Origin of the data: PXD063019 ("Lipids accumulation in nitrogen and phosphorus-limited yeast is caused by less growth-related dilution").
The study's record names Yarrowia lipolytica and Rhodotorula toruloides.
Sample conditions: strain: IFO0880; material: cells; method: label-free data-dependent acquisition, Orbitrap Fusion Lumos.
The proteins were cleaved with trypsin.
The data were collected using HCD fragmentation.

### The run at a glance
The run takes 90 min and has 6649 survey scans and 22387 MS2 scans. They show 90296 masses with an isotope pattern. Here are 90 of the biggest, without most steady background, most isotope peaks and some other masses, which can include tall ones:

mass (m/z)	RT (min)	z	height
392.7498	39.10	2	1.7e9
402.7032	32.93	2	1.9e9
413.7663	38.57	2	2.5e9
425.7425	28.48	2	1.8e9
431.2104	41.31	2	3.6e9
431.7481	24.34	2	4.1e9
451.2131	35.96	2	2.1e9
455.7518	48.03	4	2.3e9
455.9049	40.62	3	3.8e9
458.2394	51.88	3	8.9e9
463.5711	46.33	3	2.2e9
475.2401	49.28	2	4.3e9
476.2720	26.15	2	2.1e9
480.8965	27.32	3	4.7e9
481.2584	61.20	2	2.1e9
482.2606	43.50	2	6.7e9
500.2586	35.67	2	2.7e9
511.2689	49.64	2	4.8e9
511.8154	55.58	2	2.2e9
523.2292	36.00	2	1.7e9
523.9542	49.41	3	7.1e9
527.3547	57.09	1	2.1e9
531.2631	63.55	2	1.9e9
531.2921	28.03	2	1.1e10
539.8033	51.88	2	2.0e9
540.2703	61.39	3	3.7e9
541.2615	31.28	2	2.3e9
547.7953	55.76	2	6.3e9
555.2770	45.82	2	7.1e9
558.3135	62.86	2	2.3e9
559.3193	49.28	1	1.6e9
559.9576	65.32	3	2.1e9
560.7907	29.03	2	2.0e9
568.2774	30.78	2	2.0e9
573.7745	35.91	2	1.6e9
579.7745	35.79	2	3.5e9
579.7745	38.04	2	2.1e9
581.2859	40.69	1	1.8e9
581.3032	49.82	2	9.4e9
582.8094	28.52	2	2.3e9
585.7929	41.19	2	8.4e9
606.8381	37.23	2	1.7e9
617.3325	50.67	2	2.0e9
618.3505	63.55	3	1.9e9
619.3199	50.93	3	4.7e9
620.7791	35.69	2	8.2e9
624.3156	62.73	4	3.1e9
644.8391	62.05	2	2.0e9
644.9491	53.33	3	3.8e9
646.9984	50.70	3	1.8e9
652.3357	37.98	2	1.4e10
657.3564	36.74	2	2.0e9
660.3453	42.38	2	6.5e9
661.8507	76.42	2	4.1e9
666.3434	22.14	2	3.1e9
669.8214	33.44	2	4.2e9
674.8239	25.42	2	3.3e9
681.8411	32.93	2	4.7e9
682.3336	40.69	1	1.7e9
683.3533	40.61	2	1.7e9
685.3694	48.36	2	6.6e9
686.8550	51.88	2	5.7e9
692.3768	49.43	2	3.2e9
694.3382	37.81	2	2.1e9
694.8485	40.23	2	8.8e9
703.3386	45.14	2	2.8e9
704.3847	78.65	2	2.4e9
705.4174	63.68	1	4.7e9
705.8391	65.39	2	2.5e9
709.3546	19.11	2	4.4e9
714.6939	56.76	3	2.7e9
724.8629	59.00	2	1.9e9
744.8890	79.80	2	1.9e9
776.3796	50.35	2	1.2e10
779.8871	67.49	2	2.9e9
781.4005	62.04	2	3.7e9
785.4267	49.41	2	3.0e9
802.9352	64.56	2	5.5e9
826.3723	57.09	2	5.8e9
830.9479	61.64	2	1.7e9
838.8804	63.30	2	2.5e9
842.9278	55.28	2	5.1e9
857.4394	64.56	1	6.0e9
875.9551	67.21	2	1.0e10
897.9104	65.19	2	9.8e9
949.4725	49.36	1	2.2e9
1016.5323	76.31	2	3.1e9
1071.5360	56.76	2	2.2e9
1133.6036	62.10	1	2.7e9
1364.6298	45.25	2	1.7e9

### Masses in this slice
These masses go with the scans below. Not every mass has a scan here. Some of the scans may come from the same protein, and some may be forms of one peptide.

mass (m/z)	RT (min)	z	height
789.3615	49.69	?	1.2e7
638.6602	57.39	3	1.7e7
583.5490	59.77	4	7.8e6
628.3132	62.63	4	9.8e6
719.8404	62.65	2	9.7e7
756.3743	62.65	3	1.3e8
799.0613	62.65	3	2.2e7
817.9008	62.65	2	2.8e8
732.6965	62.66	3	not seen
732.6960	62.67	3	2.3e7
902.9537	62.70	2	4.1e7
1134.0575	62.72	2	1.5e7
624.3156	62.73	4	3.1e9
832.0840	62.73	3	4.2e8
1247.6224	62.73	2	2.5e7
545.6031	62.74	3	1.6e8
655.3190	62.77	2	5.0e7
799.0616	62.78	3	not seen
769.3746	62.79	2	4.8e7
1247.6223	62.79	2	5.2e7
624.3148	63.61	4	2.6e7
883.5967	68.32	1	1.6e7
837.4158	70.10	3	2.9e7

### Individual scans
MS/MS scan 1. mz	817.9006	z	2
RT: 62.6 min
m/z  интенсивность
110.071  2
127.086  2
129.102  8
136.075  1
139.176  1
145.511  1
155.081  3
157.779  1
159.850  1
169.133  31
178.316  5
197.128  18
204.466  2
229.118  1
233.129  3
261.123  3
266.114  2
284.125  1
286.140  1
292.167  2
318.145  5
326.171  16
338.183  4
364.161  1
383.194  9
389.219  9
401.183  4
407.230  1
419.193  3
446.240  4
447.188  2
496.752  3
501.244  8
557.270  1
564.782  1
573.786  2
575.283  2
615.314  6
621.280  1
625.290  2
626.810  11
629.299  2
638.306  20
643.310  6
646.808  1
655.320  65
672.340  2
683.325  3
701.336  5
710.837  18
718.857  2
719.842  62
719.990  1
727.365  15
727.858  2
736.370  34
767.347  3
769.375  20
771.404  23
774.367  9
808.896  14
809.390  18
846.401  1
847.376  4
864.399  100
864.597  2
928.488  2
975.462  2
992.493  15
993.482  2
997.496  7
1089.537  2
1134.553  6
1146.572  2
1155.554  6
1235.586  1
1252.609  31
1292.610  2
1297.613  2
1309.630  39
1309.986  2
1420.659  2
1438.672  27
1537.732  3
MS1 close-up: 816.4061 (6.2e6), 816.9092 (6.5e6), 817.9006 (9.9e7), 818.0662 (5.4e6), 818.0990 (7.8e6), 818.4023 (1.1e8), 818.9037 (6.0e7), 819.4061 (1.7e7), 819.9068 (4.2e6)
Peptide: PVEGPYKPEHYRY (very high)
From: Adenosylhomocysteinase (AAT19DRAFT_12912, A0A2T0AD12)
Peak labels: 110.071 (Imm-H); 127.086 (internal GP-CO); 136.075 (Imm-Y); 155.081 (internal GP); 169.133 (a_2); 197.128 (b_2); 229.118 (internal VE); 233.129 (internal PY-CO); 261.123 (internal PY); 266.114 (internal EGP-H2O); 284.125 (internal EGP); 286.140 (internal VEG); 292.167 (internal YK); 318.145 (internal GPY); 326.171 (b_3); 338.183 (y_2); 364.161 (internal PEH); 383.194 (b_4); 389.219 (internal PYK); 446.240 (internal GPYK); 447.188 (internal EGPY); 496.752 (y_7^2+); 501.244 (y_3); 615.314 (a_6); 621.280 (y_4-NH3); 625.290 (b_6-H2O); 626.810 (y_9^2+); 638.306 (y_4); 643.310 (b_6); 646.808 (y_10-NH3^2+); 655.320 (y_10^2+); 683.325 (internal PEHYR); 710.837 (y_11-H2O^2+); 718.857 (b_12-NH3^2+); 719.842 (y_11^2+); 727.365 (b_12^2+); 767.347 (y_5); 769.375 (y_12^2+); 771.404 (b_7); 808.896 (parent-H2O^2+); 809.390 (parent-NH3^2+); 847.376 (y_6-NH3); 864.399 (y_6); 975.462 (y_7-NH3); 992.493 (y_7); 997.496 (b_9); 1134.553 (b_10); 1155.554 (y_8); 1235.586 (y_9-NH3); 1252.609 (y_9); 1292.610 (y_10-NH3); 1297.613 (b_11); 1309.630 (y_10); 1420.659 (y_11-H2O); 1438.672 (y_11); 1537.732 (y_12)

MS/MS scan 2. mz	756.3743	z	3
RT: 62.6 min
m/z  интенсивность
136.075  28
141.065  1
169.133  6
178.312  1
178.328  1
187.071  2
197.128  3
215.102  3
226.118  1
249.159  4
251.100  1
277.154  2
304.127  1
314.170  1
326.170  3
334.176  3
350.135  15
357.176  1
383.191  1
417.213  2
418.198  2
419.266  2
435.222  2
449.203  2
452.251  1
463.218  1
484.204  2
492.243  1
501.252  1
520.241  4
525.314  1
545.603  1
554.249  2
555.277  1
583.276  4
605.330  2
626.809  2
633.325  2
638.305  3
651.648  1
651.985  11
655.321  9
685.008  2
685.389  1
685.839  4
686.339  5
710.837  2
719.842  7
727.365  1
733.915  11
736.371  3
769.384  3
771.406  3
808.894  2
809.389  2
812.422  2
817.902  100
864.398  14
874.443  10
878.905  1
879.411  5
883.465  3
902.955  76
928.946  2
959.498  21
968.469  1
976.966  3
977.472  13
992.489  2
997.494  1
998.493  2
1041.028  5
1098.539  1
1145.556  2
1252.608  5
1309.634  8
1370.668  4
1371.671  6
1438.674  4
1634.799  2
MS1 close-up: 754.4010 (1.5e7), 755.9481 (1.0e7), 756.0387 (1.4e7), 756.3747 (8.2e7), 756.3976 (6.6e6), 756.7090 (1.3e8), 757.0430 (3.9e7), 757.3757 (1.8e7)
Relative to scan 1, the neutral mass is about 632.31 Da heavier. The two peak together, so the shorter may have broken off the longer in the ion source. Shared peaks include that scan's y_6, y_7, y_9, y_9^2+, y_10, y_10^2+, y_11 and y_11^2+.
Peptide: ADYLGLPVEGPYKPEHYRY (very high)
From: Adenosylhomocysteinase (AAT19DRAFT_12912, A0A2T0AD12)
Peak labels: 136.075 (Imm-Y); 169.133 (internal PV-CO); 187.071 (b_2); 197.128 (internal PV); 249.159 (internal YL-CO); 277.154 (internal YL); 326.170 (internal PVE); 334.176 (internal YLG); 350.135 (b_3); 383.191 (internal PVEG); 435.222 (a_4); 449.203 (internal DYLG); 463.218 (b_4); 492.243 (a_5); 520.241 (b_5); 605.330 (a_6); 626.809 (y_9^2+); 633.325 (b_6); 638.305 (y_4); 655.321 (y_10^2+); 710.837 (y_11-H2O^2+); 719.842 (y_11^2+); 808.894 (y_13-H2O^2+); 809.389 (y_13-NH3^2+); 817.902 (y_13^2+); 864.398 (y_6); 874.443 (y_14^2+); 902.955 (y_15^2+); 959.498 (y_16^2+); 992.489 (y_7); 997.494 (b_10-H2O); 1041.028 (y_17^2+); 1098.539 (y_18^2+); 1252.608 (y_9); 1309.634 (y_10); 1438.674 (y_11); 1634.799 (y_13)

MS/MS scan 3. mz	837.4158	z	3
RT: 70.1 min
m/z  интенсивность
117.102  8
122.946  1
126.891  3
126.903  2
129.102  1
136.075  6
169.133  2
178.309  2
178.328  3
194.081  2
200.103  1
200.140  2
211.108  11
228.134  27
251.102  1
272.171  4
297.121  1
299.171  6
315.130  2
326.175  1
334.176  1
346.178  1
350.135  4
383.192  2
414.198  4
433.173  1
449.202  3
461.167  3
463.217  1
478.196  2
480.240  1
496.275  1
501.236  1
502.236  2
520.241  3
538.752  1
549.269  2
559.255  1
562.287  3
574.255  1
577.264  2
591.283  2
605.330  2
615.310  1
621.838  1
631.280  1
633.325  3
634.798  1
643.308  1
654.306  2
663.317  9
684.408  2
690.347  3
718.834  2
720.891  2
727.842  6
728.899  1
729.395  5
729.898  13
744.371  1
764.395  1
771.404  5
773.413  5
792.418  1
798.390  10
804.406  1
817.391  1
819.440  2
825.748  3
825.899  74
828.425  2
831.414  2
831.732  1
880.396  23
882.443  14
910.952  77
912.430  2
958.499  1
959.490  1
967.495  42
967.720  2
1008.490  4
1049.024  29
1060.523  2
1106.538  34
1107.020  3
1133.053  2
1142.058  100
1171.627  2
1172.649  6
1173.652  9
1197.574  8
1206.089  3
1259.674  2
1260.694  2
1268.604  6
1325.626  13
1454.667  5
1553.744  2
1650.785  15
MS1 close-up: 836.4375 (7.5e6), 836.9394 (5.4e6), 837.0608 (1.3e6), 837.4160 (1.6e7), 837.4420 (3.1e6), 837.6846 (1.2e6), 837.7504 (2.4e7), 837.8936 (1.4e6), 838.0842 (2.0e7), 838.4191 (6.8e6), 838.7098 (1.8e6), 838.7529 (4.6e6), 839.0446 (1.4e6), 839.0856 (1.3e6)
Peptide: VQADYLGLPVEGPYKPEH[+15.9949]YRY (moderate)
From: Adenosylhomocysteinase (AAT19DRAFT_12912, A0A2T0AD12), if the peptide is right
Peak labels: 136.075 (Imm-Y); 200.103 (internal QA); 200.140 (a_2); 211.108 (b_2-NH3); 228.134 (b_2); 299.171 (b_3); 315.130 (internal QAD); 334.176 (internal YLG); 350.135 (internal ADY); 383.192 (internal PVEG); 414.198 (b_4); 449.202 (internal DYLG); 463.217 (internal ADYL); 478.196 (internal QADY); 549.269 (a_5); 559.255 (b_5-H2O); 577.264 (b_5); 615.310 (internal PYKPE); 643.308 (internal PVEGPY); 654.306 (y_4); 663.317 (y_10^2+); 690.347 (b_6); 718.834 (y_11-H2O^2+); 727.842 (y_11^2+); 817.391 (y_13-NH3^2+); 825.899 (y_13^2+); 831.414 (parent-H2O^3+); 880.396 (y_6); 882.443 (y_14^2+); 910.952 (y_15^2+); 967.495 (y_16^2+); 1008.490 (y_7); 1049.024 (y_17^2+); 1106.538 (y_18^2+); 1133.053 (y_19-H2O^2+); 1142.058 (y_19^2+); 1197.574 (y_20-NH3^2+); 1206.089 (y_20^2+); 1268.604 (y_9); 1325.626 (y_10); 1454.667 (y_11); 1553.744 (y_12); 1650.785 (y_13)

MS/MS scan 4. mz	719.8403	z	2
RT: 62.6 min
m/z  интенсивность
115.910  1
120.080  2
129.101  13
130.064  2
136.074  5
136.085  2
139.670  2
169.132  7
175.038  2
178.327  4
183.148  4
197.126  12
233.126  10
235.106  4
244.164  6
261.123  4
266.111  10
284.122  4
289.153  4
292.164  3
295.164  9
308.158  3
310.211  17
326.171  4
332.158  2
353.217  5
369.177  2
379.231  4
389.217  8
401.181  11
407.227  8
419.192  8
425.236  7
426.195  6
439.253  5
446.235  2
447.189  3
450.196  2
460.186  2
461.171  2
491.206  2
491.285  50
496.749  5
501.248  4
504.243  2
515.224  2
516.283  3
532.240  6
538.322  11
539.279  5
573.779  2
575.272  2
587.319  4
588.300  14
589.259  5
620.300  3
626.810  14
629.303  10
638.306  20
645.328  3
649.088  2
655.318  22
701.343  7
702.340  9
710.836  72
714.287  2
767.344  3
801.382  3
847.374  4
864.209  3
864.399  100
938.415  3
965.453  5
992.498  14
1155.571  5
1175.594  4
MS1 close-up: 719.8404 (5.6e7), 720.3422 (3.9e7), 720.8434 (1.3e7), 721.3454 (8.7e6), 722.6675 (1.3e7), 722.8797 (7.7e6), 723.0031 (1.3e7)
Against scan 1, the neutral mass is about 196.12 Da lighter. The two peak together, so the shorter may have broken off the longer in the ion source. The peaks in common include scan 1's y_4, y_5, y_6, y_7, y_7^2+, y_8, y_9^2+ and y_10^2+. Shifted by that mass, divided by the ion's charge: scan 1's b_6 to 447.189 (b_4 here), b_7 to 575.272 (b_5 here), b_9 to 801.382 (b_7 here), b_12^2+ to 629.303 (b_10^2+ here).
Peptide: EGPYKPEHYRY (very high)
From: Adenosylhomocysteinase (AAT19DRAFT_12912, A0A2T0AD12)
Peak labels: 136.074 (Imm-Y); 261.123 (internal PY); 266.111 (b_3-H2O); 284.122 (b_3); 292.164 (internal YK); 389.217 (internal PYK); 419.192 (a_4); 447.189 (b_4); 496.749 (y_7^2+); 501.248 (y_3); 575.272 (b_5); 620.300 (b_10-H2O^2+); 626.810 (y_9^2+); 629.303 (b_10^2+); 638.306 (y_4); 655.318 (y_10^2+); 710.836 (parent-H2O^2+); 767.344 (y_5); 801.382 (b_7); 847.374 (y_6-NH3); 864.399 (y_6); 992.498 (y_7); 1155.571 (y_8)

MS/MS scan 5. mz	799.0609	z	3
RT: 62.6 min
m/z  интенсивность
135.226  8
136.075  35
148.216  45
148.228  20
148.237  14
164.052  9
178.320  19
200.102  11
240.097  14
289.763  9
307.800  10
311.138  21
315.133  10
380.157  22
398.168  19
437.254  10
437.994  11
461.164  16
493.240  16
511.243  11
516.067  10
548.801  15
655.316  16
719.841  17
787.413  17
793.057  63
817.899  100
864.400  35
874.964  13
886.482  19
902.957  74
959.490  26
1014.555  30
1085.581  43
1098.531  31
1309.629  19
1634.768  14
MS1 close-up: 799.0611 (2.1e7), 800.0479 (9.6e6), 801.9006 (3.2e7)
Relative to scan 2, this peptide measures about 128.06 Da heavier. The two peak together, so the shorter may have broken off the longer in the ion source. Recurring here: scan 2's y_10, y_10^2+, y_11^2+, y_13, y_13^2+, y_15^2+, y_16^2+ and y_18^2+. Moved by the same mass: scan 2's b_2 to 315.133 (b_3 here).
Peptide: QADYLGLPVEGPYKPEHYRY (high)
From: Adenosylhomocysteinase (AAT19DRAFT_12912, A0A2T0AD12)
Peak labels: 136.075 (Imm-Y); 200.102 (b_2); 311.138 (y_4-NH3^2+); 315.133 (b_3); 461.164 (b_4-NH3); 655.316 (y_10^2+); 719.841 (y_11^2+); 793.057 (parent-H2O^3+); 817.899 (y_13^2+); 864.400 (y_6); 902.957 (y_15^2+); 959.490 (y_16^2+); 1098.531 (y_18^2+); 1309.629 (y_10); 1634.768 (y_13)

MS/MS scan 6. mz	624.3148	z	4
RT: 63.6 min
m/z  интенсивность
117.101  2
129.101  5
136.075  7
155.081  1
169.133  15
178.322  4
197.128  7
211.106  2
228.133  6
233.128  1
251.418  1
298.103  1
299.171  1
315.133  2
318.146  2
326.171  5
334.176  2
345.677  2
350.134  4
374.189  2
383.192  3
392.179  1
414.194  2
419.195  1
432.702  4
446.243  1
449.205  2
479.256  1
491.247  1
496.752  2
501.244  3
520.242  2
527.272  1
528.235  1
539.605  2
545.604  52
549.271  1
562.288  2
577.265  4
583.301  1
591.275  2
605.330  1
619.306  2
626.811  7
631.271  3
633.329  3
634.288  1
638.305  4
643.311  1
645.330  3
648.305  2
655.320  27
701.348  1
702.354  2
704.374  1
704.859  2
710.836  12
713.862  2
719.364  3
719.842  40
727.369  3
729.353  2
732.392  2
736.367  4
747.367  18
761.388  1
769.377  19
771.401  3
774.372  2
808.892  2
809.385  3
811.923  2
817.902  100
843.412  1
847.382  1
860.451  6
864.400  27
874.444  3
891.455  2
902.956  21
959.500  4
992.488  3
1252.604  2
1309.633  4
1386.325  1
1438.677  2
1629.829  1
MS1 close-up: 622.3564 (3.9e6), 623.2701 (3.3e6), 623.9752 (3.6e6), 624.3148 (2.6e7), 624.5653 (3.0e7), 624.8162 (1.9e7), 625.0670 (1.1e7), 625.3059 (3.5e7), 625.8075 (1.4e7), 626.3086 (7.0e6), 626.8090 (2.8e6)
Against scan 5, the neutral mass is about 99.07 Da heavier. Shared peaks include scan 5's y_6, y_10, y_10^2+, y_11^2+, y_13^2+, y_15^2+ and y_16^2+. Shifted by that mass: scan 5's b_2 to 299.171 (b_3 here), b_3 to 414.194 (b_4 here).
Peptide: VQADYLGLPVEGPYKPEHYRY (very high)
From: Adenosylhomocysteinase (AAT19DRAFT_12912, A0A2T0AD12)
Peak labels: 136.075 (Imm-Y); 155.081 (internal GP); 169.133 (internal PV-CO); 197.128 (internal PV); 211.106 (b_2-NH3); 228.133 (b_2); 299.171 (b_3); 315.133 (internal QAD); 318.146 (internal GPY); 326.171 (internal PVE); 334.176 (internal YLG); 350.134 (internal ADY); 383.192 (internal PVEG); 392.179 (internal DYL); 414.194 (b_4); 432.702 (y_6^2+); 446.243 (internal GPYK); 449.205 (internal DYLG); 496.752 (y_7^2+); 501.244 (y_3); 545.604 (y_13^3+); 549.271 (a_5); 577.265 (b_5); 583.301 (y_14^3+); 626.811 (y_9^2+); 638.305 (y_4); 643.311 (internal PVEGPY); 655.320 (y_10^2+); 710.836 (y_11-H2O^2+); 719.842 (y_11^2+); 729.353 (b_7-H2O); 747.367 (b_7); 769.377 (y_12^2+); 808.892 (y_13-H2O^2+); 809.385 (y_13-NH3^2+); 817.902 (y_13^2+); 847.382 (y_6-NH3); 860.451 (b_8); 864.400 (y_6); 874.444 (y_14^2+); 902.956 (y_15^2+); 959.500 (y_16^2+); 992.488 (y_7); 1252.604 (y_9); 1309.633 (y_10); 1438.677 (y_11)

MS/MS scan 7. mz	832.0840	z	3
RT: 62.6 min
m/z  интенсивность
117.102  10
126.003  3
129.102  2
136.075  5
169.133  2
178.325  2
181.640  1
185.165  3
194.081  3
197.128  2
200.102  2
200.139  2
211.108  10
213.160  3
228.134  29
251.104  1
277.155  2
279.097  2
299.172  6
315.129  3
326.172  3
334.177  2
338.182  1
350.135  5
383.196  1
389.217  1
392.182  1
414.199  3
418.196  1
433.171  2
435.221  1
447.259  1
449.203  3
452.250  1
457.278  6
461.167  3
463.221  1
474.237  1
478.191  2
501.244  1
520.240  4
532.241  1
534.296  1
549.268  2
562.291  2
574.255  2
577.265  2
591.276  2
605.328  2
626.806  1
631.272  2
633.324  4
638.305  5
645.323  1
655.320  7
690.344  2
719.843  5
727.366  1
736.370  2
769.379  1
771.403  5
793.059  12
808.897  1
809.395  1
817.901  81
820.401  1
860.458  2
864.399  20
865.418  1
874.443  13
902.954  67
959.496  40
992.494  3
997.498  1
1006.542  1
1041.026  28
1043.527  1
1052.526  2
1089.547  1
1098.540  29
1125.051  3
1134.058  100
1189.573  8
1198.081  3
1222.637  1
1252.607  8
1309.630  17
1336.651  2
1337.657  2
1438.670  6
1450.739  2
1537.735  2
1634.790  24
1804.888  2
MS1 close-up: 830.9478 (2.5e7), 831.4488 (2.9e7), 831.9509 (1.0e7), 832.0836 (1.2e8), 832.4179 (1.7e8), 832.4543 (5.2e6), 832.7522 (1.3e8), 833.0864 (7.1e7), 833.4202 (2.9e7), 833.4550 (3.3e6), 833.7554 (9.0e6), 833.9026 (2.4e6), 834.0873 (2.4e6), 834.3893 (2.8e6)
The same neutral mass as scan 6, in a different charge state. Shared peaks include that scan's y_10^2+, y_11, y_11^2+, y_12^2+, y_13^2+, y_14^2+, y_15^2+ and y_16^2+.
Peptide: VQADYLGLPVEGPYKPEHYRY (very high)
From: Adenosylhomocysteinase (AAT19DRAFT_12912, A0A2T0AD12)
Peak labels: 136.075 (Imm-Y); 169.133 (internal PV-CO); 197.128 (internal PV); 200.102 (internal QA); 200.139 (a_2); 211.108 (b_2-NH3); 228.134 (b_2); 251.104 (internal DY-CO); 277.155 (internal YL); 279.097 (internal DY); 299.172 (b_3); 315.129 (internal QAD); 326.172 (internal PVE); 334.177 (internal YLG); 338.182 (y_2); 350.135 (internal ADY); 389.217 (internal PYK); 392.182 (internal DYL); 414.199 (b_4); 447.259 (internal YLGL); 449.203 (internal DYLG); 463.221 (internal ADYL); 478.191 (internal QADY); 501.244 (y_3); 549.268 (a_5); 577.265 (b_5); 626.806 (y_9^2+); 638.305 (y_4); 655.320 (y_10^2+); 690.344 (b_6); 719.843 (y_11^2+); 769.379 (y_12^2+); 808.897 (y_13-H2O^2+); 809.395 (y_13-NH3^2+); 817.901 (y_13^2+); 860.458 (b_8); 864.399 (y_6); 874.443 (y_14^2+); 902.954 (y_15^2+); 959.496 (y_16^2+); 992.494 (y_7); 997.498 (b_18^2+); 1041.026 (y_17^2+); 1089.547 (y_18-H2O^2+); 1098.540 (y_18^2+); 1125.051 (y_19-H2O^2+); 1134.058 (y_19^2+); 1189.573 (y_20-NH3^2+); 1198.081 (y_20^2+); 1252.607 (y_9); 1309.630 (y_10); 1438.670 (y_11); 1537.735 (y_12); 1634.790 (y_13); 1804.888 (y_15)

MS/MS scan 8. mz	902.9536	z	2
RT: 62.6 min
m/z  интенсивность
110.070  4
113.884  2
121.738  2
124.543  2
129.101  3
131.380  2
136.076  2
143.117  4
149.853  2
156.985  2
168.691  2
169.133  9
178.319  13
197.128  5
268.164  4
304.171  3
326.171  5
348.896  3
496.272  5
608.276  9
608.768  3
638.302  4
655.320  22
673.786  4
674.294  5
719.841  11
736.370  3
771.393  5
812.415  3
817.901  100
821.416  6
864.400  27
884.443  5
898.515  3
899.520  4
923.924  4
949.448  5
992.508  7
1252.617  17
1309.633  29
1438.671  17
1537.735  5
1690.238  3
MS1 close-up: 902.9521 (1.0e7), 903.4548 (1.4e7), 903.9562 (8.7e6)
Relative to scan 1, the neutral mass is about 170.11 Da heavier. The peaks in common include scan 1's y_6, y_7, y_9, y_10, y_10^2+, y_11, y_11^2+ and y_12. Moved by the same mass, divided by the ion's charge: scan 1's b_3 to 496.272 (b_5 here), b_12^2+ to 812.415 (b_14^2+ here).
Peptide: GLPVEGPYKPEHYRY (very high)
From: Adenosylhomocysteinase (AAT19DRAFT_12912, A0A2T0AD12)
Peak labels: 110.070 (Imm-H); 136.076 (Imm-Y); 143.117 (a_2); 169.133 (internal PV-CO); 197.128 (internal PV); 268.164 (b_3); 326.171 (internal PVE); 496.272 (b_5); 638.302 (y_4); 655.320 (y_10^2+); 719.841 (y_11^2+); 812.415 (b_14^2+); 817.901 (y_13^2+); 864.400 (y_6); 992.508 (y_7); 1252.617 (y_9); 1309.633 (y_10); 1438.671 (y_11); 1537.735 (y_12)

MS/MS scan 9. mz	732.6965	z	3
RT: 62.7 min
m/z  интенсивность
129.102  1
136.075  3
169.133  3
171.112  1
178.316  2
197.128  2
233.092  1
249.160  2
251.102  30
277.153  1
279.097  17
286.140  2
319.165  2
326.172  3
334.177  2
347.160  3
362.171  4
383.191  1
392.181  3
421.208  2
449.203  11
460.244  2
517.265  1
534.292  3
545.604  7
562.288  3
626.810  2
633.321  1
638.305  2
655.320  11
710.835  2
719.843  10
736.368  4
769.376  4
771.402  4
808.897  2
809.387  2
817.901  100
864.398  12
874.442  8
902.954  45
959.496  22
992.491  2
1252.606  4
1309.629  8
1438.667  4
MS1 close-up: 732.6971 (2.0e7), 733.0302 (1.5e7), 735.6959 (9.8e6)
Against scan 2, the neutral mass is about 71.03 Da lighter. The two peak together, so the shorter may have broken off the longer in the ion source. Recurring here: scan 2's y_10, y_10^2+, y_11, y_11^2+, y_13^2+, y_14^2+, y_15^2+ and y_16^2+. Shifted by that mass: scan 2's b_3 to 279.097 (b_2 here), b_4 to 392.181 (b_3 here), b_5 to 449.203 (b_4 here), b_6 to 562.288 (b_5 here).
Peptide: DYLGLPVEGPYKPEHYRY (very high)
From: Adenosylhomocysteinase (AAT19DRAFT_12912, A0A2T0AD12)
Peak labels: 136.075 (Imm-Y); 169.133 (internal PV-CO); 171.112 (internal LG); 197.128 (internal PV); 249.160 (internal YL-CO); 251.102 (a_2); 277.153 (internal YL); 279.097 (b_2); 286.140 (internal VEG); 326.172 (internal PVE); 334.177 (internal YLG); 383.191 (internal PVEG); 392.181 (b_3); 421.208 (a_4); 449.203 (b_4); 534.292 (a_5); 562.288 (b_5); 626.810 (y_9^2+); 638.305 (y_4); 655.320 (y_10^2+); 710.835 (y_11-H2O^2+); 719.843 (y_11^2+); 769.376 (y_12^2+); 808.897 (y_13-H2O^2+); 809.387 (y_13-NH3^2+); 817.901 (y_13^2+); 864.398 (y_6); 874.442 (y_14^2+); 902.954 (y_15^2+); 959.496 (y_16^2+); 992.491 (y_7); 1252.606 (y_9); 1309.629 (y_10); 1438.667 (y_11)

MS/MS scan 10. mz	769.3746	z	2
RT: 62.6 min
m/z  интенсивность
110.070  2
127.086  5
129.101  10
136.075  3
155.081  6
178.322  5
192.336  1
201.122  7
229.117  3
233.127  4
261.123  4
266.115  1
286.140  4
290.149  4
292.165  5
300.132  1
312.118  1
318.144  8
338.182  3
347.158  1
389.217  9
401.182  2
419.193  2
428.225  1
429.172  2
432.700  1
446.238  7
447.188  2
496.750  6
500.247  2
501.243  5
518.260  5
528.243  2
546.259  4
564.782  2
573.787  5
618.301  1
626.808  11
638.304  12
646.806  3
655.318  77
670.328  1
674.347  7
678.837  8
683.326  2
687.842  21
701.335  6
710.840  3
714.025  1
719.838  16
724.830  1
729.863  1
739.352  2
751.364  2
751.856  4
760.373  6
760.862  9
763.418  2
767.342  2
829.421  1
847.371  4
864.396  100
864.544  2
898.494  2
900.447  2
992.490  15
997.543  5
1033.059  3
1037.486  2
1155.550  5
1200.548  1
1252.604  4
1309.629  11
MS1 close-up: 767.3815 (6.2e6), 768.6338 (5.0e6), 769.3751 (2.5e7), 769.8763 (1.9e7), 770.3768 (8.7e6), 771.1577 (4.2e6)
Compared with scan 1, the neutral mass is about 97.05 Da lighter. The peaks in common include that scan's y_7, y_7^2+, y_8, y_9, y_9^2+, y_10, y_10^2+ and y_11^2+. Moved by the same mass: that scan's b_3 to 229.117 (b_2 here), b_4 to 286.140 (b_3 here), b_6 to 546.259 (b_5 here), b_7 to 674.347 (b_6 here), b_9 to 900.447 (b_8 here).
Peptide: VEGPYKPEHYRY (very high)
From: Adenosylhomocysteinase (AAT19DRAFT_12912, A0A2T0AD12)
Peak labels: 110.070 (Imm-H); 127.086 (internal GP-CO); 136.075 (Imm-Y); 155.081 (internal GP); 201.122 (a_2); 229.117 (b_2); 233.127 (internal PY-CO); 261.123 (internal PY); 286.140 (b_3); 292.165 (internal YK); 318.144 (internal GPY); 338.182 (y_2); 389.217 (internal PYK); 432.700 (y_6^2+); 446.238 (internal GPYK); 447.188 (internal EGPY); 496.750 (y_7^2+); 501.243 (y_3); 518.260 (a_5); 528.243 (b_5-H2O); 546.259 (b_5); 618.301 (y_9-NH3^2+); 626.808 (y_9^2+); 638.304 (y_4); 646.806 (y_10-NH3^2+); 655.318 (y_10^2+); 670.328 (b_11-NH3^2+); 674.347 (b_6); 678.837 (b_11^2+); 683.326 (internal PEHYR); 710.840 (y_11-H2O^2+); 719.838 (y_11^2+); 760.373 (parent-H2O^2+); 760.862 (parent-NH3^2+); 767.342 (y_5); 847.371 (y_6-NH3); 864.396 (y_6); 900.447 (b_8); 992.490 (y_7); 1155.550 (y_8); 1252.604 (y_9); 1309.629 (y_10)

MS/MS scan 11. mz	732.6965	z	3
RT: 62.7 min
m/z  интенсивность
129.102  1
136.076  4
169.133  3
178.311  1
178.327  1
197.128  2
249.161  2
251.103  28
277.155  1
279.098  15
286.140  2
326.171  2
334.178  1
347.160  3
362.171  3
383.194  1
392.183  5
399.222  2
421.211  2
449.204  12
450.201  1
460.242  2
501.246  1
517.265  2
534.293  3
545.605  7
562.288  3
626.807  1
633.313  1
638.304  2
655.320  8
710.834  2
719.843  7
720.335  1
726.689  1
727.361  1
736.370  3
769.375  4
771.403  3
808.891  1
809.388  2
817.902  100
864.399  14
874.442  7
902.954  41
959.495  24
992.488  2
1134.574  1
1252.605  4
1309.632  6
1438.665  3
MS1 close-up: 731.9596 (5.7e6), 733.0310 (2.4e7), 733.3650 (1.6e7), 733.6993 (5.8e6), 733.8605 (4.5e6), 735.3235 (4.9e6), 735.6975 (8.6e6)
The same precursor as scan 9 and at about the same time. The peaks in common include that scan's y_10^2+, y_11, y_11^2+, y_12^2+, y_13^2+, y_14^2+, y_15^2+ and y_16^2+.
Peptide: DYLGLPVEGPYKPEHYRY (very high)
From: Adenosylhomocysteinase (AAT19DRAFT_12912, A0A2T0AD12)
Peak labels: 136.076 (Imm-Y); 169.133 (internal PV-CO); 197.128 (internal PV); 249.161 (internal YL-CO); 251.103 (a_2); 277.155 (internal YL); 279.098 (b_2); 286.140 (internal VEG); 326.171 (internal PVE); 334.178 (internal YLG); 383.194 (internal PVEG); 392.183 (b_3); 421.211 (a_4); 449.204 (b_4); 501.246 (y_3); 534.293 (a_5); 562.288 (b_5); 626.807 (y_9^2+); 638.304 (y_4); 655.320 (y_10^2+); 710.834 (y_11-H2O^2+); 719.843 (y_11^2+); 726.689 (parent-H2O^3+); 769.375 (y_12^2+); 808.891 (y_13-H2O^2+); 809.388 (y_13-NH3^2+); 817.902 (y_13^2+); 864.399 (y_6); 874.442 (y_14^2+); 902.954 (y_15^2+); 959.495 (y_16^2+); 992.488 (y_7); 1252.605 (y_9); 1309.632 (y_10); 1438.665 (y_11)

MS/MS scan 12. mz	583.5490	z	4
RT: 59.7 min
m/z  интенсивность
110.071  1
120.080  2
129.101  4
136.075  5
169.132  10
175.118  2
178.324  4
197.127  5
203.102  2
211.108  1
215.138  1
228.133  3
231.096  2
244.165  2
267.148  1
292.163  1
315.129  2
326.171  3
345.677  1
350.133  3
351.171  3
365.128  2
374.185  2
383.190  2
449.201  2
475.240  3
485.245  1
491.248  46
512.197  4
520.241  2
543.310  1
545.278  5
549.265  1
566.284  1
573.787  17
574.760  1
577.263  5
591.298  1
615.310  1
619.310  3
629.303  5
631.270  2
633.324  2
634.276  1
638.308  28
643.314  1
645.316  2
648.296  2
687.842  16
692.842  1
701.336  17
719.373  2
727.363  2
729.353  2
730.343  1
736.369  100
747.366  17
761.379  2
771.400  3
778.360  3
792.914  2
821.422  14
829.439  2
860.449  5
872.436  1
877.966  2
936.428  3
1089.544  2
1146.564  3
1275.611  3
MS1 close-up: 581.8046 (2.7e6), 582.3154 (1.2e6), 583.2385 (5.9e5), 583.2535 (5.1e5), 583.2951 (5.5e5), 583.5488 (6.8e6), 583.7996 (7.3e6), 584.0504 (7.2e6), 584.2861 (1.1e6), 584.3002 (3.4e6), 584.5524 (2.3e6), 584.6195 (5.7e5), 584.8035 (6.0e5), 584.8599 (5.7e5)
Relative to scan 6, this peptide measures about 163.06 Da lighter. The peaks in common include scan 6's b_2, b_5, b_7 and b_8. Shifted by that mass, divided by the ion's charge: scan 6's y_4 to 475.240 (y_3 here), y_6 to 701.336 (y_5 here), y_6^2+ to 351.171 (y_5^2+ here), y_9 to 1089.544 (y_8 here), y_9^2+ to 545.278 (y_8^2+ here).
Peptide: VQADYLGLPVEGPYKPEHYR (very high)
From: Adenosylhomocysteinase (AAT19DRAFT_12912, A0A2T0AD12)
Peak labels: 110.071 (Imm-H); 136.075 (Imm-Y); 169.132 (internal PV-CO); 175.118 (y_1); 197.127 (internal PV); 211.108 (b_2-NH3); 228.133 (b_2); 292.163 (internal YK); 315.129 (internal QAD); 326.171 (internal PVE); 350.133 (internal ADY); 351.171 (y_5^2+); 383.190 (internal PVEG); 449.201 (internal DYLG); 475.240 (y_3); 491.248 (y_12^3+); 545.278 (y_8^2+); 549.265 (a_5); 573.787 (y_9^2+); 577.263 (b_5); 615.310 (internal PYKPE); 629.303 (y_10-H2O^2+); 638.308 (y_10^2+); 687.842 (y_11^2+); 701.336 (y_5); 719.373 (a_7); 727.363 (y_12-H2O^2+); 729.353 (b_7-H2O); 730.343 (b_7-NH3); 736.369 (y_12^2+); 747.366 (b_7); 792.914 (y_13^2+); 821.422 (y_14^2+); 860.449 (b_8); 877.966 (y_15^2+); 1089.544 (y_8); 1146.564 (y_9); 1275.611 (y_10)

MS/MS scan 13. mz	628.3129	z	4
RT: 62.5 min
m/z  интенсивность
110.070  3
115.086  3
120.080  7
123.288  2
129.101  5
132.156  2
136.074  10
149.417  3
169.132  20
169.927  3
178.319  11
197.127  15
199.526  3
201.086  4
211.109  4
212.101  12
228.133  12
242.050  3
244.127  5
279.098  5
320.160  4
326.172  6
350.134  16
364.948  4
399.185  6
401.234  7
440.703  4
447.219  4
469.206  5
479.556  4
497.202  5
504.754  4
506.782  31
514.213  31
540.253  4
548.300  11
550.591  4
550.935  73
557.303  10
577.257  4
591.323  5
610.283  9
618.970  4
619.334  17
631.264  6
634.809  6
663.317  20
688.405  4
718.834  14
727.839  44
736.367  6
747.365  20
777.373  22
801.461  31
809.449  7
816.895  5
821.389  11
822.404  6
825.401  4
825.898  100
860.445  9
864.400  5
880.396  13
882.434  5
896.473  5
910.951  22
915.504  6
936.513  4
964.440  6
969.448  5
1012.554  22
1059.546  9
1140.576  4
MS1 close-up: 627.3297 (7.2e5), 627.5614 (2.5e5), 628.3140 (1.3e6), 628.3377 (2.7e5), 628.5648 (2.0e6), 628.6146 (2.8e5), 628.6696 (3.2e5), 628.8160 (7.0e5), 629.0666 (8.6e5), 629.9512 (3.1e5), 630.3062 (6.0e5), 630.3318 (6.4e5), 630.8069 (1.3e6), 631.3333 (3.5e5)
Against scan 7, this peptide measures about 15.99 Da heavier. The peaks in common include scan 7's b_2, b_5 and b_8. Shifted by that mass, divided by the ion's charge: scan 7's y_6 to 880.396, y_9^2+ to 634.809, y_10^2+ to 663.317, y_11^2+ to 727.839, y_12^2+ to 777.373.
Peptide: VQADYLGLPVEGPYKPEH[+15.9949]YRY (moderate); alternatively VQADYLGLPVEGPYKP[+15.9949]EHYRY (very low)
The peaks do not settle the modification site.
From: Adenosylhomocysteinase (AAT19DRAFT_12912, A0A2T0AD12), if the peptide is right
Peak labels (top candidate): 110.070 (Imm-H); 136.074 (Imm-Y); 169.132 (internal PV-CO); 197.127 (internal PV); 211.109 (b_2-NH3); 228.133 (b_2); 279.098 (internal DY); 326.172 (internal PVE); 350.134 (internal ADY); 440.703 (y_6^2+); 504.754 (y_7^2+); 550.935 (y_13^3+); 577.257 (b_5); 634.809 (y_9^2+); 663.317 (y_10^2+); 718.834 (y_11-H2O^2+); 727.839 (y_11^2+); 747.365 (b_7); 777.373 (y_12^2+); 816.895 (y_13-H2O^2+); 825.898 (y_13^2+); 860.445 (b_8); 880.396 (y_6); 882.434 (y_14^2+); 910.951 (y_15^2+)

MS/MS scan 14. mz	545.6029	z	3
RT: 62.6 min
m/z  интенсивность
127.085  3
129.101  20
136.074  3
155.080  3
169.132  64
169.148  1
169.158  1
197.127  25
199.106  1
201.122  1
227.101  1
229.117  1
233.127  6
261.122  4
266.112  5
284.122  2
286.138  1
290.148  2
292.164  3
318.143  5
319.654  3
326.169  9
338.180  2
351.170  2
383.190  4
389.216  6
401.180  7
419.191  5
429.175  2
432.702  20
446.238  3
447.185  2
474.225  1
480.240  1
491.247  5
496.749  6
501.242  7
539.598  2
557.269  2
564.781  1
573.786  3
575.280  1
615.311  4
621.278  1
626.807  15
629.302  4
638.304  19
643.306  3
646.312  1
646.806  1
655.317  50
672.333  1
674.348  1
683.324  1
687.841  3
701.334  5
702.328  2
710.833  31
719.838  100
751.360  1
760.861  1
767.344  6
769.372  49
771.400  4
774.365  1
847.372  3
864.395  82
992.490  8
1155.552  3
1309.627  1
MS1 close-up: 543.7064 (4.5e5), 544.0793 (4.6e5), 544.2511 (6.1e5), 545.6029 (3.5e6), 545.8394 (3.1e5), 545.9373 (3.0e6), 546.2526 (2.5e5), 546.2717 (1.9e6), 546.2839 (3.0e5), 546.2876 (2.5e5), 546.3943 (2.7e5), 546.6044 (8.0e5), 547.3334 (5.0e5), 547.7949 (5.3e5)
The same neutral mass as scan 1, at another charge and at about the same time. Recurring here: that scan's y_7, y_7^2+, y_8, y_9^2+, y_10, y_10^2+, y_11^2+ and y_12^2+.
Peptide: PVEGPYKPEHYRY (very high)
From: Adenosylhomocysteinase (AAT19DRAFT_12912, A0A2T0AD12)
Peak labels: 127.085 (internal GP-CO); 136.074 (Imm-Y); 155.080 (internal GP); 169.132 (a_2); 197.127 (b_2); 199.106 (internal PE-CO); 201.122 (internal VE-CO); 227.101 (internal PE); 229.117 (internal VE); 233.127 (internal PY-CO); 261.122 (internal PY); 266.112 (internal EGP-H2O); 284.122 (internal EGP); 286.138 (internal VEG); 292.164 (internal YK); 318.143 (internal GPY); 319.654 (y_4^2+); 326.169 (b_3); 338.180 (y_2); 383.190 (b_4); 389.216 (internal PYK); 432.702 (y_6^2+); 446.238 (internal GPYK); 447.185 (internal EGPY); 480.240 (b_5); 496.749 (y_7^2+); 501.242 (y_3); 539.598 (parent-H2O^3+); 615.311 (a_6); 621.278 (y_4-NH3); 626.807 (y_9^2+); 638.304 (y_4); 643.306 (b_6); 646.312 (y_10-H2O^2+); 646.806 (y_10-NH3^2+); 655.317 (y_10^2+); 683.324 (internal PEHYR); 710.833 (y_11-H2O^2+); 719.838 (y_11^2+); 760.861 (y_12-NH3^2+); 767.344 (y_5); 769.372 (y_12^2+); 771.400 (b_7); 847.372 (y_6-NH3); 864.395 (y_6); 992.490 (y_7); 1155.552 (y_8); 1309.627 (y_10)

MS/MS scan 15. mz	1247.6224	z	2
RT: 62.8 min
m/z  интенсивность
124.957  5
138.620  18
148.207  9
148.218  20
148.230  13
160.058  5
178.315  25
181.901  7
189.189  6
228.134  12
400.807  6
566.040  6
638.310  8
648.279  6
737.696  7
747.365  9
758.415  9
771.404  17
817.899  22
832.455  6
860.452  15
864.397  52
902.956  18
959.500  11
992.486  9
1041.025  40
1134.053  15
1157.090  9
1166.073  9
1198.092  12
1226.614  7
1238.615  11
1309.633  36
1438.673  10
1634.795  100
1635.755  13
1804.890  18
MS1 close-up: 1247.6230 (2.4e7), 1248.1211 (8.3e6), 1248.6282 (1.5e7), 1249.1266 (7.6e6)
The same neutral mass as scan 7, at another charge and at about the same time. Recurring here: that scan's y_13, y_13^2+, y_15, y_15^2+, y_16^2+, y_17^2+, y_19^2+ and y_20^2+.
Peptide: VQADYLGLPVEGPYKPEHYRY (very high)
From: Adenosylhomocysteinase (AAT19DRAFT_12912, A0A2T0AD12)
Peak labels: 228.134 (b_2); 638.310 (y_4); 747.365 (b_7); 817.899 (y_13^2+); 832.455 (a_8); 860.452 (b_8); 864.397 (y_6); 902.956 (y_15^2+); 959.500 (y_16^2+); 992.486 (y_7); 1041.025 (y_17^2+); 1134.053 (y_19^2+); 1157.090 (b_20^2+); 1198.092 (y_20^2+); 1238.615 (parent-H2O^2+); 1309.633 (y_10); 1438.673 (y_11); 1634.795 (y_13); 1804.890 (y_15)

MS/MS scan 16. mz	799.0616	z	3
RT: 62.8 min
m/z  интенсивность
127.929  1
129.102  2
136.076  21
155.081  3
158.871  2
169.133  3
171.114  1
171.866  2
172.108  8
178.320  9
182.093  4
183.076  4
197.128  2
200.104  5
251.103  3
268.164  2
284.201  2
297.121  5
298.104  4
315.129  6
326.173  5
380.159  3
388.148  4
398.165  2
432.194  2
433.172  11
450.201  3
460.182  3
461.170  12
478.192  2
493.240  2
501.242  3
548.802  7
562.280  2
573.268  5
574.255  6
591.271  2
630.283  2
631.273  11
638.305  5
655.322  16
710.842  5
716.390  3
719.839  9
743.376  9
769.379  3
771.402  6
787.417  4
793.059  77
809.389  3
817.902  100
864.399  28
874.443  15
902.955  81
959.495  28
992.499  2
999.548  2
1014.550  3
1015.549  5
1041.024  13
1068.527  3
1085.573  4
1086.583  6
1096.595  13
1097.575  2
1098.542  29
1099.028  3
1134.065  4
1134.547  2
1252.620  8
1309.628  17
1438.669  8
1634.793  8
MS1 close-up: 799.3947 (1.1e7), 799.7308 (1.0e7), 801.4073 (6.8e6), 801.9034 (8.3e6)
The same precursor as scan 5 and at about the same time. The peaks in common include scan 5's y_10, y_10^2+, y_11^2+, y_13, y_13^2+, y_15^2+, y_16^2+ and y_18^2+.
Peptide: QADYLGLPVEGPYKPEHYRY (very high)
From: Adenosylhomocysteinase (AAT19DRAFT_12912, A0A2T0AD12)
Peak labels: 136.076 (Imm-Y); 155.081 (internal GP); 169.133 (internal PV-CO); 171.114 (internal LG); 172.108 (a_2); 182.093 (b_2-H2O); 183.076 (b_2-NH3); 197.128 (internal PV); 200.104 (b_2); 268.164 (internal GLP); 297.121 (b_3-H2O); 298.104 (b_3-NH3); 315.129 (b_3); 326.173 (internal PVE); 450.201 (a_4); 460.182 (b_4-H2O); 461.170 (b_4-NH3); 478.192 (b_4); 501.242 (y_3); 573.268 (b_5-H2O); 574.255 (b_5-NH3); 591.271 (b_5); 630.283 (b_6-H2O); 631.273 (b_6-NH3); 638.305 (y_4); 655.322 (y_10^2+); 710.842 (y_11-H2O^2+); 719.839 (y_11^2+); 743.376 (b_7-H2O); 769.379 (y_12^2+); 793.059 (parent-H2O^3+); 809.389 (y_13-NH3^2+); 817.902 (y_13^2+); 864.399 (y_6); 874.443 (y_14^2+); 902.955 (y_15^2+); 959.495 (y_16^2+); 992.499 (y_7); 1041.024 (y_17^2+); 1068.527 (b_10-H2O); 1098.542 (y_18^2+); 1099.028 (b_19-NH3^2+); 1134.065 (y_19^2+); 1252.620 (y_9); 1309.628 (y_10); 1438.669 (y_11); 1634.793 (y_13)

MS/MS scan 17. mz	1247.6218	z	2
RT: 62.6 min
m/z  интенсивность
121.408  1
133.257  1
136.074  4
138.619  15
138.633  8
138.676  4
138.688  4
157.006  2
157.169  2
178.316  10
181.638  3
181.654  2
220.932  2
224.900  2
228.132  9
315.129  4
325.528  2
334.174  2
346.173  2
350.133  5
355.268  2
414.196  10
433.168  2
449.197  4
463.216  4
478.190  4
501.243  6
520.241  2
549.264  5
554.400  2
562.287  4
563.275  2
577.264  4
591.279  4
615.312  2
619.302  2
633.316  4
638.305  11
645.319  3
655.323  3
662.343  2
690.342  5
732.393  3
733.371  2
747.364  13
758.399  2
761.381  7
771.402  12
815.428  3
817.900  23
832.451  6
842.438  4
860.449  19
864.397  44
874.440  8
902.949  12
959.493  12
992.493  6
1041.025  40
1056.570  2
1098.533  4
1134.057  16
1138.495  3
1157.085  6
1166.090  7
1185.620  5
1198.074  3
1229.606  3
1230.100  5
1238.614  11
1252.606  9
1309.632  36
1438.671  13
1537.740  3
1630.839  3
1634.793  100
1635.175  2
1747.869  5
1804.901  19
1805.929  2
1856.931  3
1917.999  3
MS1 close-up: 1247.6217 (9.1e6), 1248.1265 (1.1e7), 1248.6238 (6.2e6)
The same neutral mass as scan 6, in a different charge state. Recurring here: that scan's y_9, y_10, y_10^2+, y_11, y_13^2+, y_14^2+, y_15^2+ and y_16^2+.
Peptide: VQADYLGLPVEGPYKPEHYRY (very high)
From: Adenosylhomocysteinase (AAT19DRAFT_12912, A0A2T0AD12)
Peak labels: 136.074 (Imm-Y); 228.132 (b_2); 315.129 (internal QAD); 334.174 (internal YLG); 350.133 (internal ADY); 414.196 (b_4); 463.216 (internal ADYL); 478.190 (internal QADY); 501.243 (y_3); 549.264 (a_5); 577.264 (b_5); 615.312 (internal PYKPE); 638.305 (y_4); 655.323 (y_10^2+); 690.342 (b_6); 747.364 (b_7); 817.900 (y_13^2+); 832.451 (a_8); 842.438 (b_8-H2O); 860.449 (b_8); 864.397 (y_6); 874.440 (y_14^2+); 902.949 (y_15^2+); 959.493 (y_16^2+); 992.493 (y_7); 1041.025 (y_17^2+); 1056.570 (b_10); 1098.533 (y_18^2+); 1134.057 (y_19^2+); 1157.085 (b_20^2+); 1185.620 (b_11); 1198.074 (y_20^2+); 1238.614 (parent-H2O^2+); 1252.606 (y_9); 1309.632 (y_10); 1438.671 (y_11); 1537.740 (y_12); 1630.839 (b_15); 1634.793 (y_13); 1747.869 (y_14); 1804.901 (y_15); 1856.931 (b_17); 1917.999 (y_16)

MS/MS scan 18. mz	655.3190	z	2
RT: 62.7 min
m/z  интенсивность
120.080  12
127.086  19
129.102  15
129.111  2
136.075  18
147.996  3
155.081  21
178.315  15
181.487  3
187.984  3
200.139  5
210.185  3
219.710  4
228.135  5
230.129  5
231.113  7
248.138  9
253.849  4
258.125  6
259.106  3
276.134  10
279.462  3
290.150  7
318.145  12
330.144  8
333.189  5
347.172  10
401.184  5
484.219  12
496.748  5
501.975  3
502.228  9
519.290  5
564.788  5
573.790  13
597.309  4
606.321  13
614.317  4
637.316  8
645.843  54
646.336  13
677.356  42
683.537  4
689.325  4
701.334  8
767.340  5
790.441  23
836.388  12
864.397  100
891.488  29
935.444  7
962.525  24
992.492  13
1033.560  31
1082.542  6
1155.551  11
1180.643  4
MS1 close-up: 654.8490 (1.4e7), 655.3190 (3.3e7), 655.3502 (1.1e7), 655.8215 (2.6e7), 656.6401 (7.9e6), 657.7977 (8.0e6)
Compared with scan 4, the neutral mass is about 129.04 Da lighter. Shared peaks include that scan's y_5, y_6, y_7, y_7^2+ and y_8. Shifted by that mass, divided by the ion's charge: that scan's b_3 to 155.081 (b_2 here), b_4 to 318.145 (b_3 here), b_10^2+ to 564.788 (b_9^2+ here).
Peptide: GPYKPEHYRY (very high)
From: Adenosylhomocysteinase (AAT19DRAFT_12912, A0A2T0AD12)
Peak labels: 127.086 (a_2); 136.075 (Imm-Y); 155.081 (b_2); 290.150 (a_3); 318.145 (b_3); 484.219 (y_3-NH3); 496.748 (y_7^2+); 564.788 (b_9^2+); 767.340 (y_5); 864.397 (y_6); 992.492 (y_7); 1155.551 (y_8)

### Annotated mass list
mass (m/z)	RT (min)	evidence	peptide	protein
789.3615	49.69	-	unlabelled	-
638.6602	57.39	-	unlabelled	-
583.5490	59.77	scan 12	VQADYLGLPVEGPYKPEHYR	Adenosylhomocysteinase (A0A2T0AD12)
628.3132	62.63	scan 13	VQADYLGLPVEGPYKPEH[+15.9949]YRY (uncertain)	Adenosylhomocysteinase (A0A2T0AD12), if the peptide is right
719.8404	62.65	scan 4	EGPYKPEHYRY	Adenosylhomocysteinase (A0A2T0AD12)
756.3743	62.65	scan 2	ADYLGLPVEGPYKPEHYRY	Adenosylhomocysteinase (A0A2T0AD12)
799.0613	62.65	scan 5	QADYLGLPVEGPYKPEHYRY	Adenosylhomocysteinase (A0A2T0AD12)
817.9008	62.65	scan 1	PVEGPYKPEHYRY	Adenosylhomocysteinase (A0A2T0AD12)
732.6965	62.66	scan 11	DYLGLPVEGPYKPEHYRY	Adenosylhomocysteinase (A0A2T0AD12)
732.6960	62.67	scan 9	DYLGLPVEGPYKPEHYRY	Adenosylhomocysteinase (A0A2T0AD12)
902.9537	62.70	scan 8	GLPVEGPYKPEHYRY	Adenosylhomocysteinase (A0A2T0AD12)
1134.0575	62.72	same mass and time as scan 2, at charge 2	ADYLGLPVEGPYKPEHYRY	Adenosylhomocysteinase (A0A2T0AD12)
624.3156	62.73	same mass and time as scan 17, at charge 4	VQADYLGLPVEGPYKPEHYRY	Adenosylhomocysteinase (A0A2T0AD12)
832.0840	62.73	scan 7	VQADYLGLPVEGPYKPEHYRY	Adenosylhomocysteinase (A0A2T0AD12)
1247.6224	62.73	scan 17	VQADYLGLPVEGPYKPEHYRY	Adenosylhomocysteinase (A0A2T0AD12)
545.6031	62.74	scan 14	PVEGPYKPEHYRY	Adenosylhomocysteinase (A0A2T0AD12)
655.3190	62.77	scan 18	GPYKPEHYRY	Adenosylhomocysteinase (A0A2T0AD12)
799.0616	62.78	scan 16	QADYLGLPVEGPYKPEHYRY	Adenosylhomocysteinase (A0A2T0AD12)
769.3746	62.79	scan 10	VEGPYKPEHYRY	Adenosylhomocysteinase (A0A2T0AD12)
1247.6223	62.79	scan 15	VQADYLGLPVEGPYKPEHYRY	Adenosylhomocysteinase (A0A2T0AD12)
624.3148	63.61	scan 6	VQADYLGLPVEGPYKPEHYRY	Adenosylhomocysteinase (A0A2T0AD12)
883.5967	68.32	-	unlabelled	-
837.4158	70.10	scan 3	VQADYLGLPVEGPYKPEH[+15.9949]YRY (uncertain)	Adenosylhomocysteinase (A0A2T0AD12), if the peptide is right

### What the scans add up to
- Scans 1, 2, 4, 5, 6, 7, 8, 9, 10, 11, 12, 14, 15, 16, 17 and 18: 10 peptides of Adenosylhomocysteinase (AAT19DRAFT_12912, A0A2T0AD12). These scans cover residues 423-443 of its 443 residues. Scans 3 and 13 may belong here too.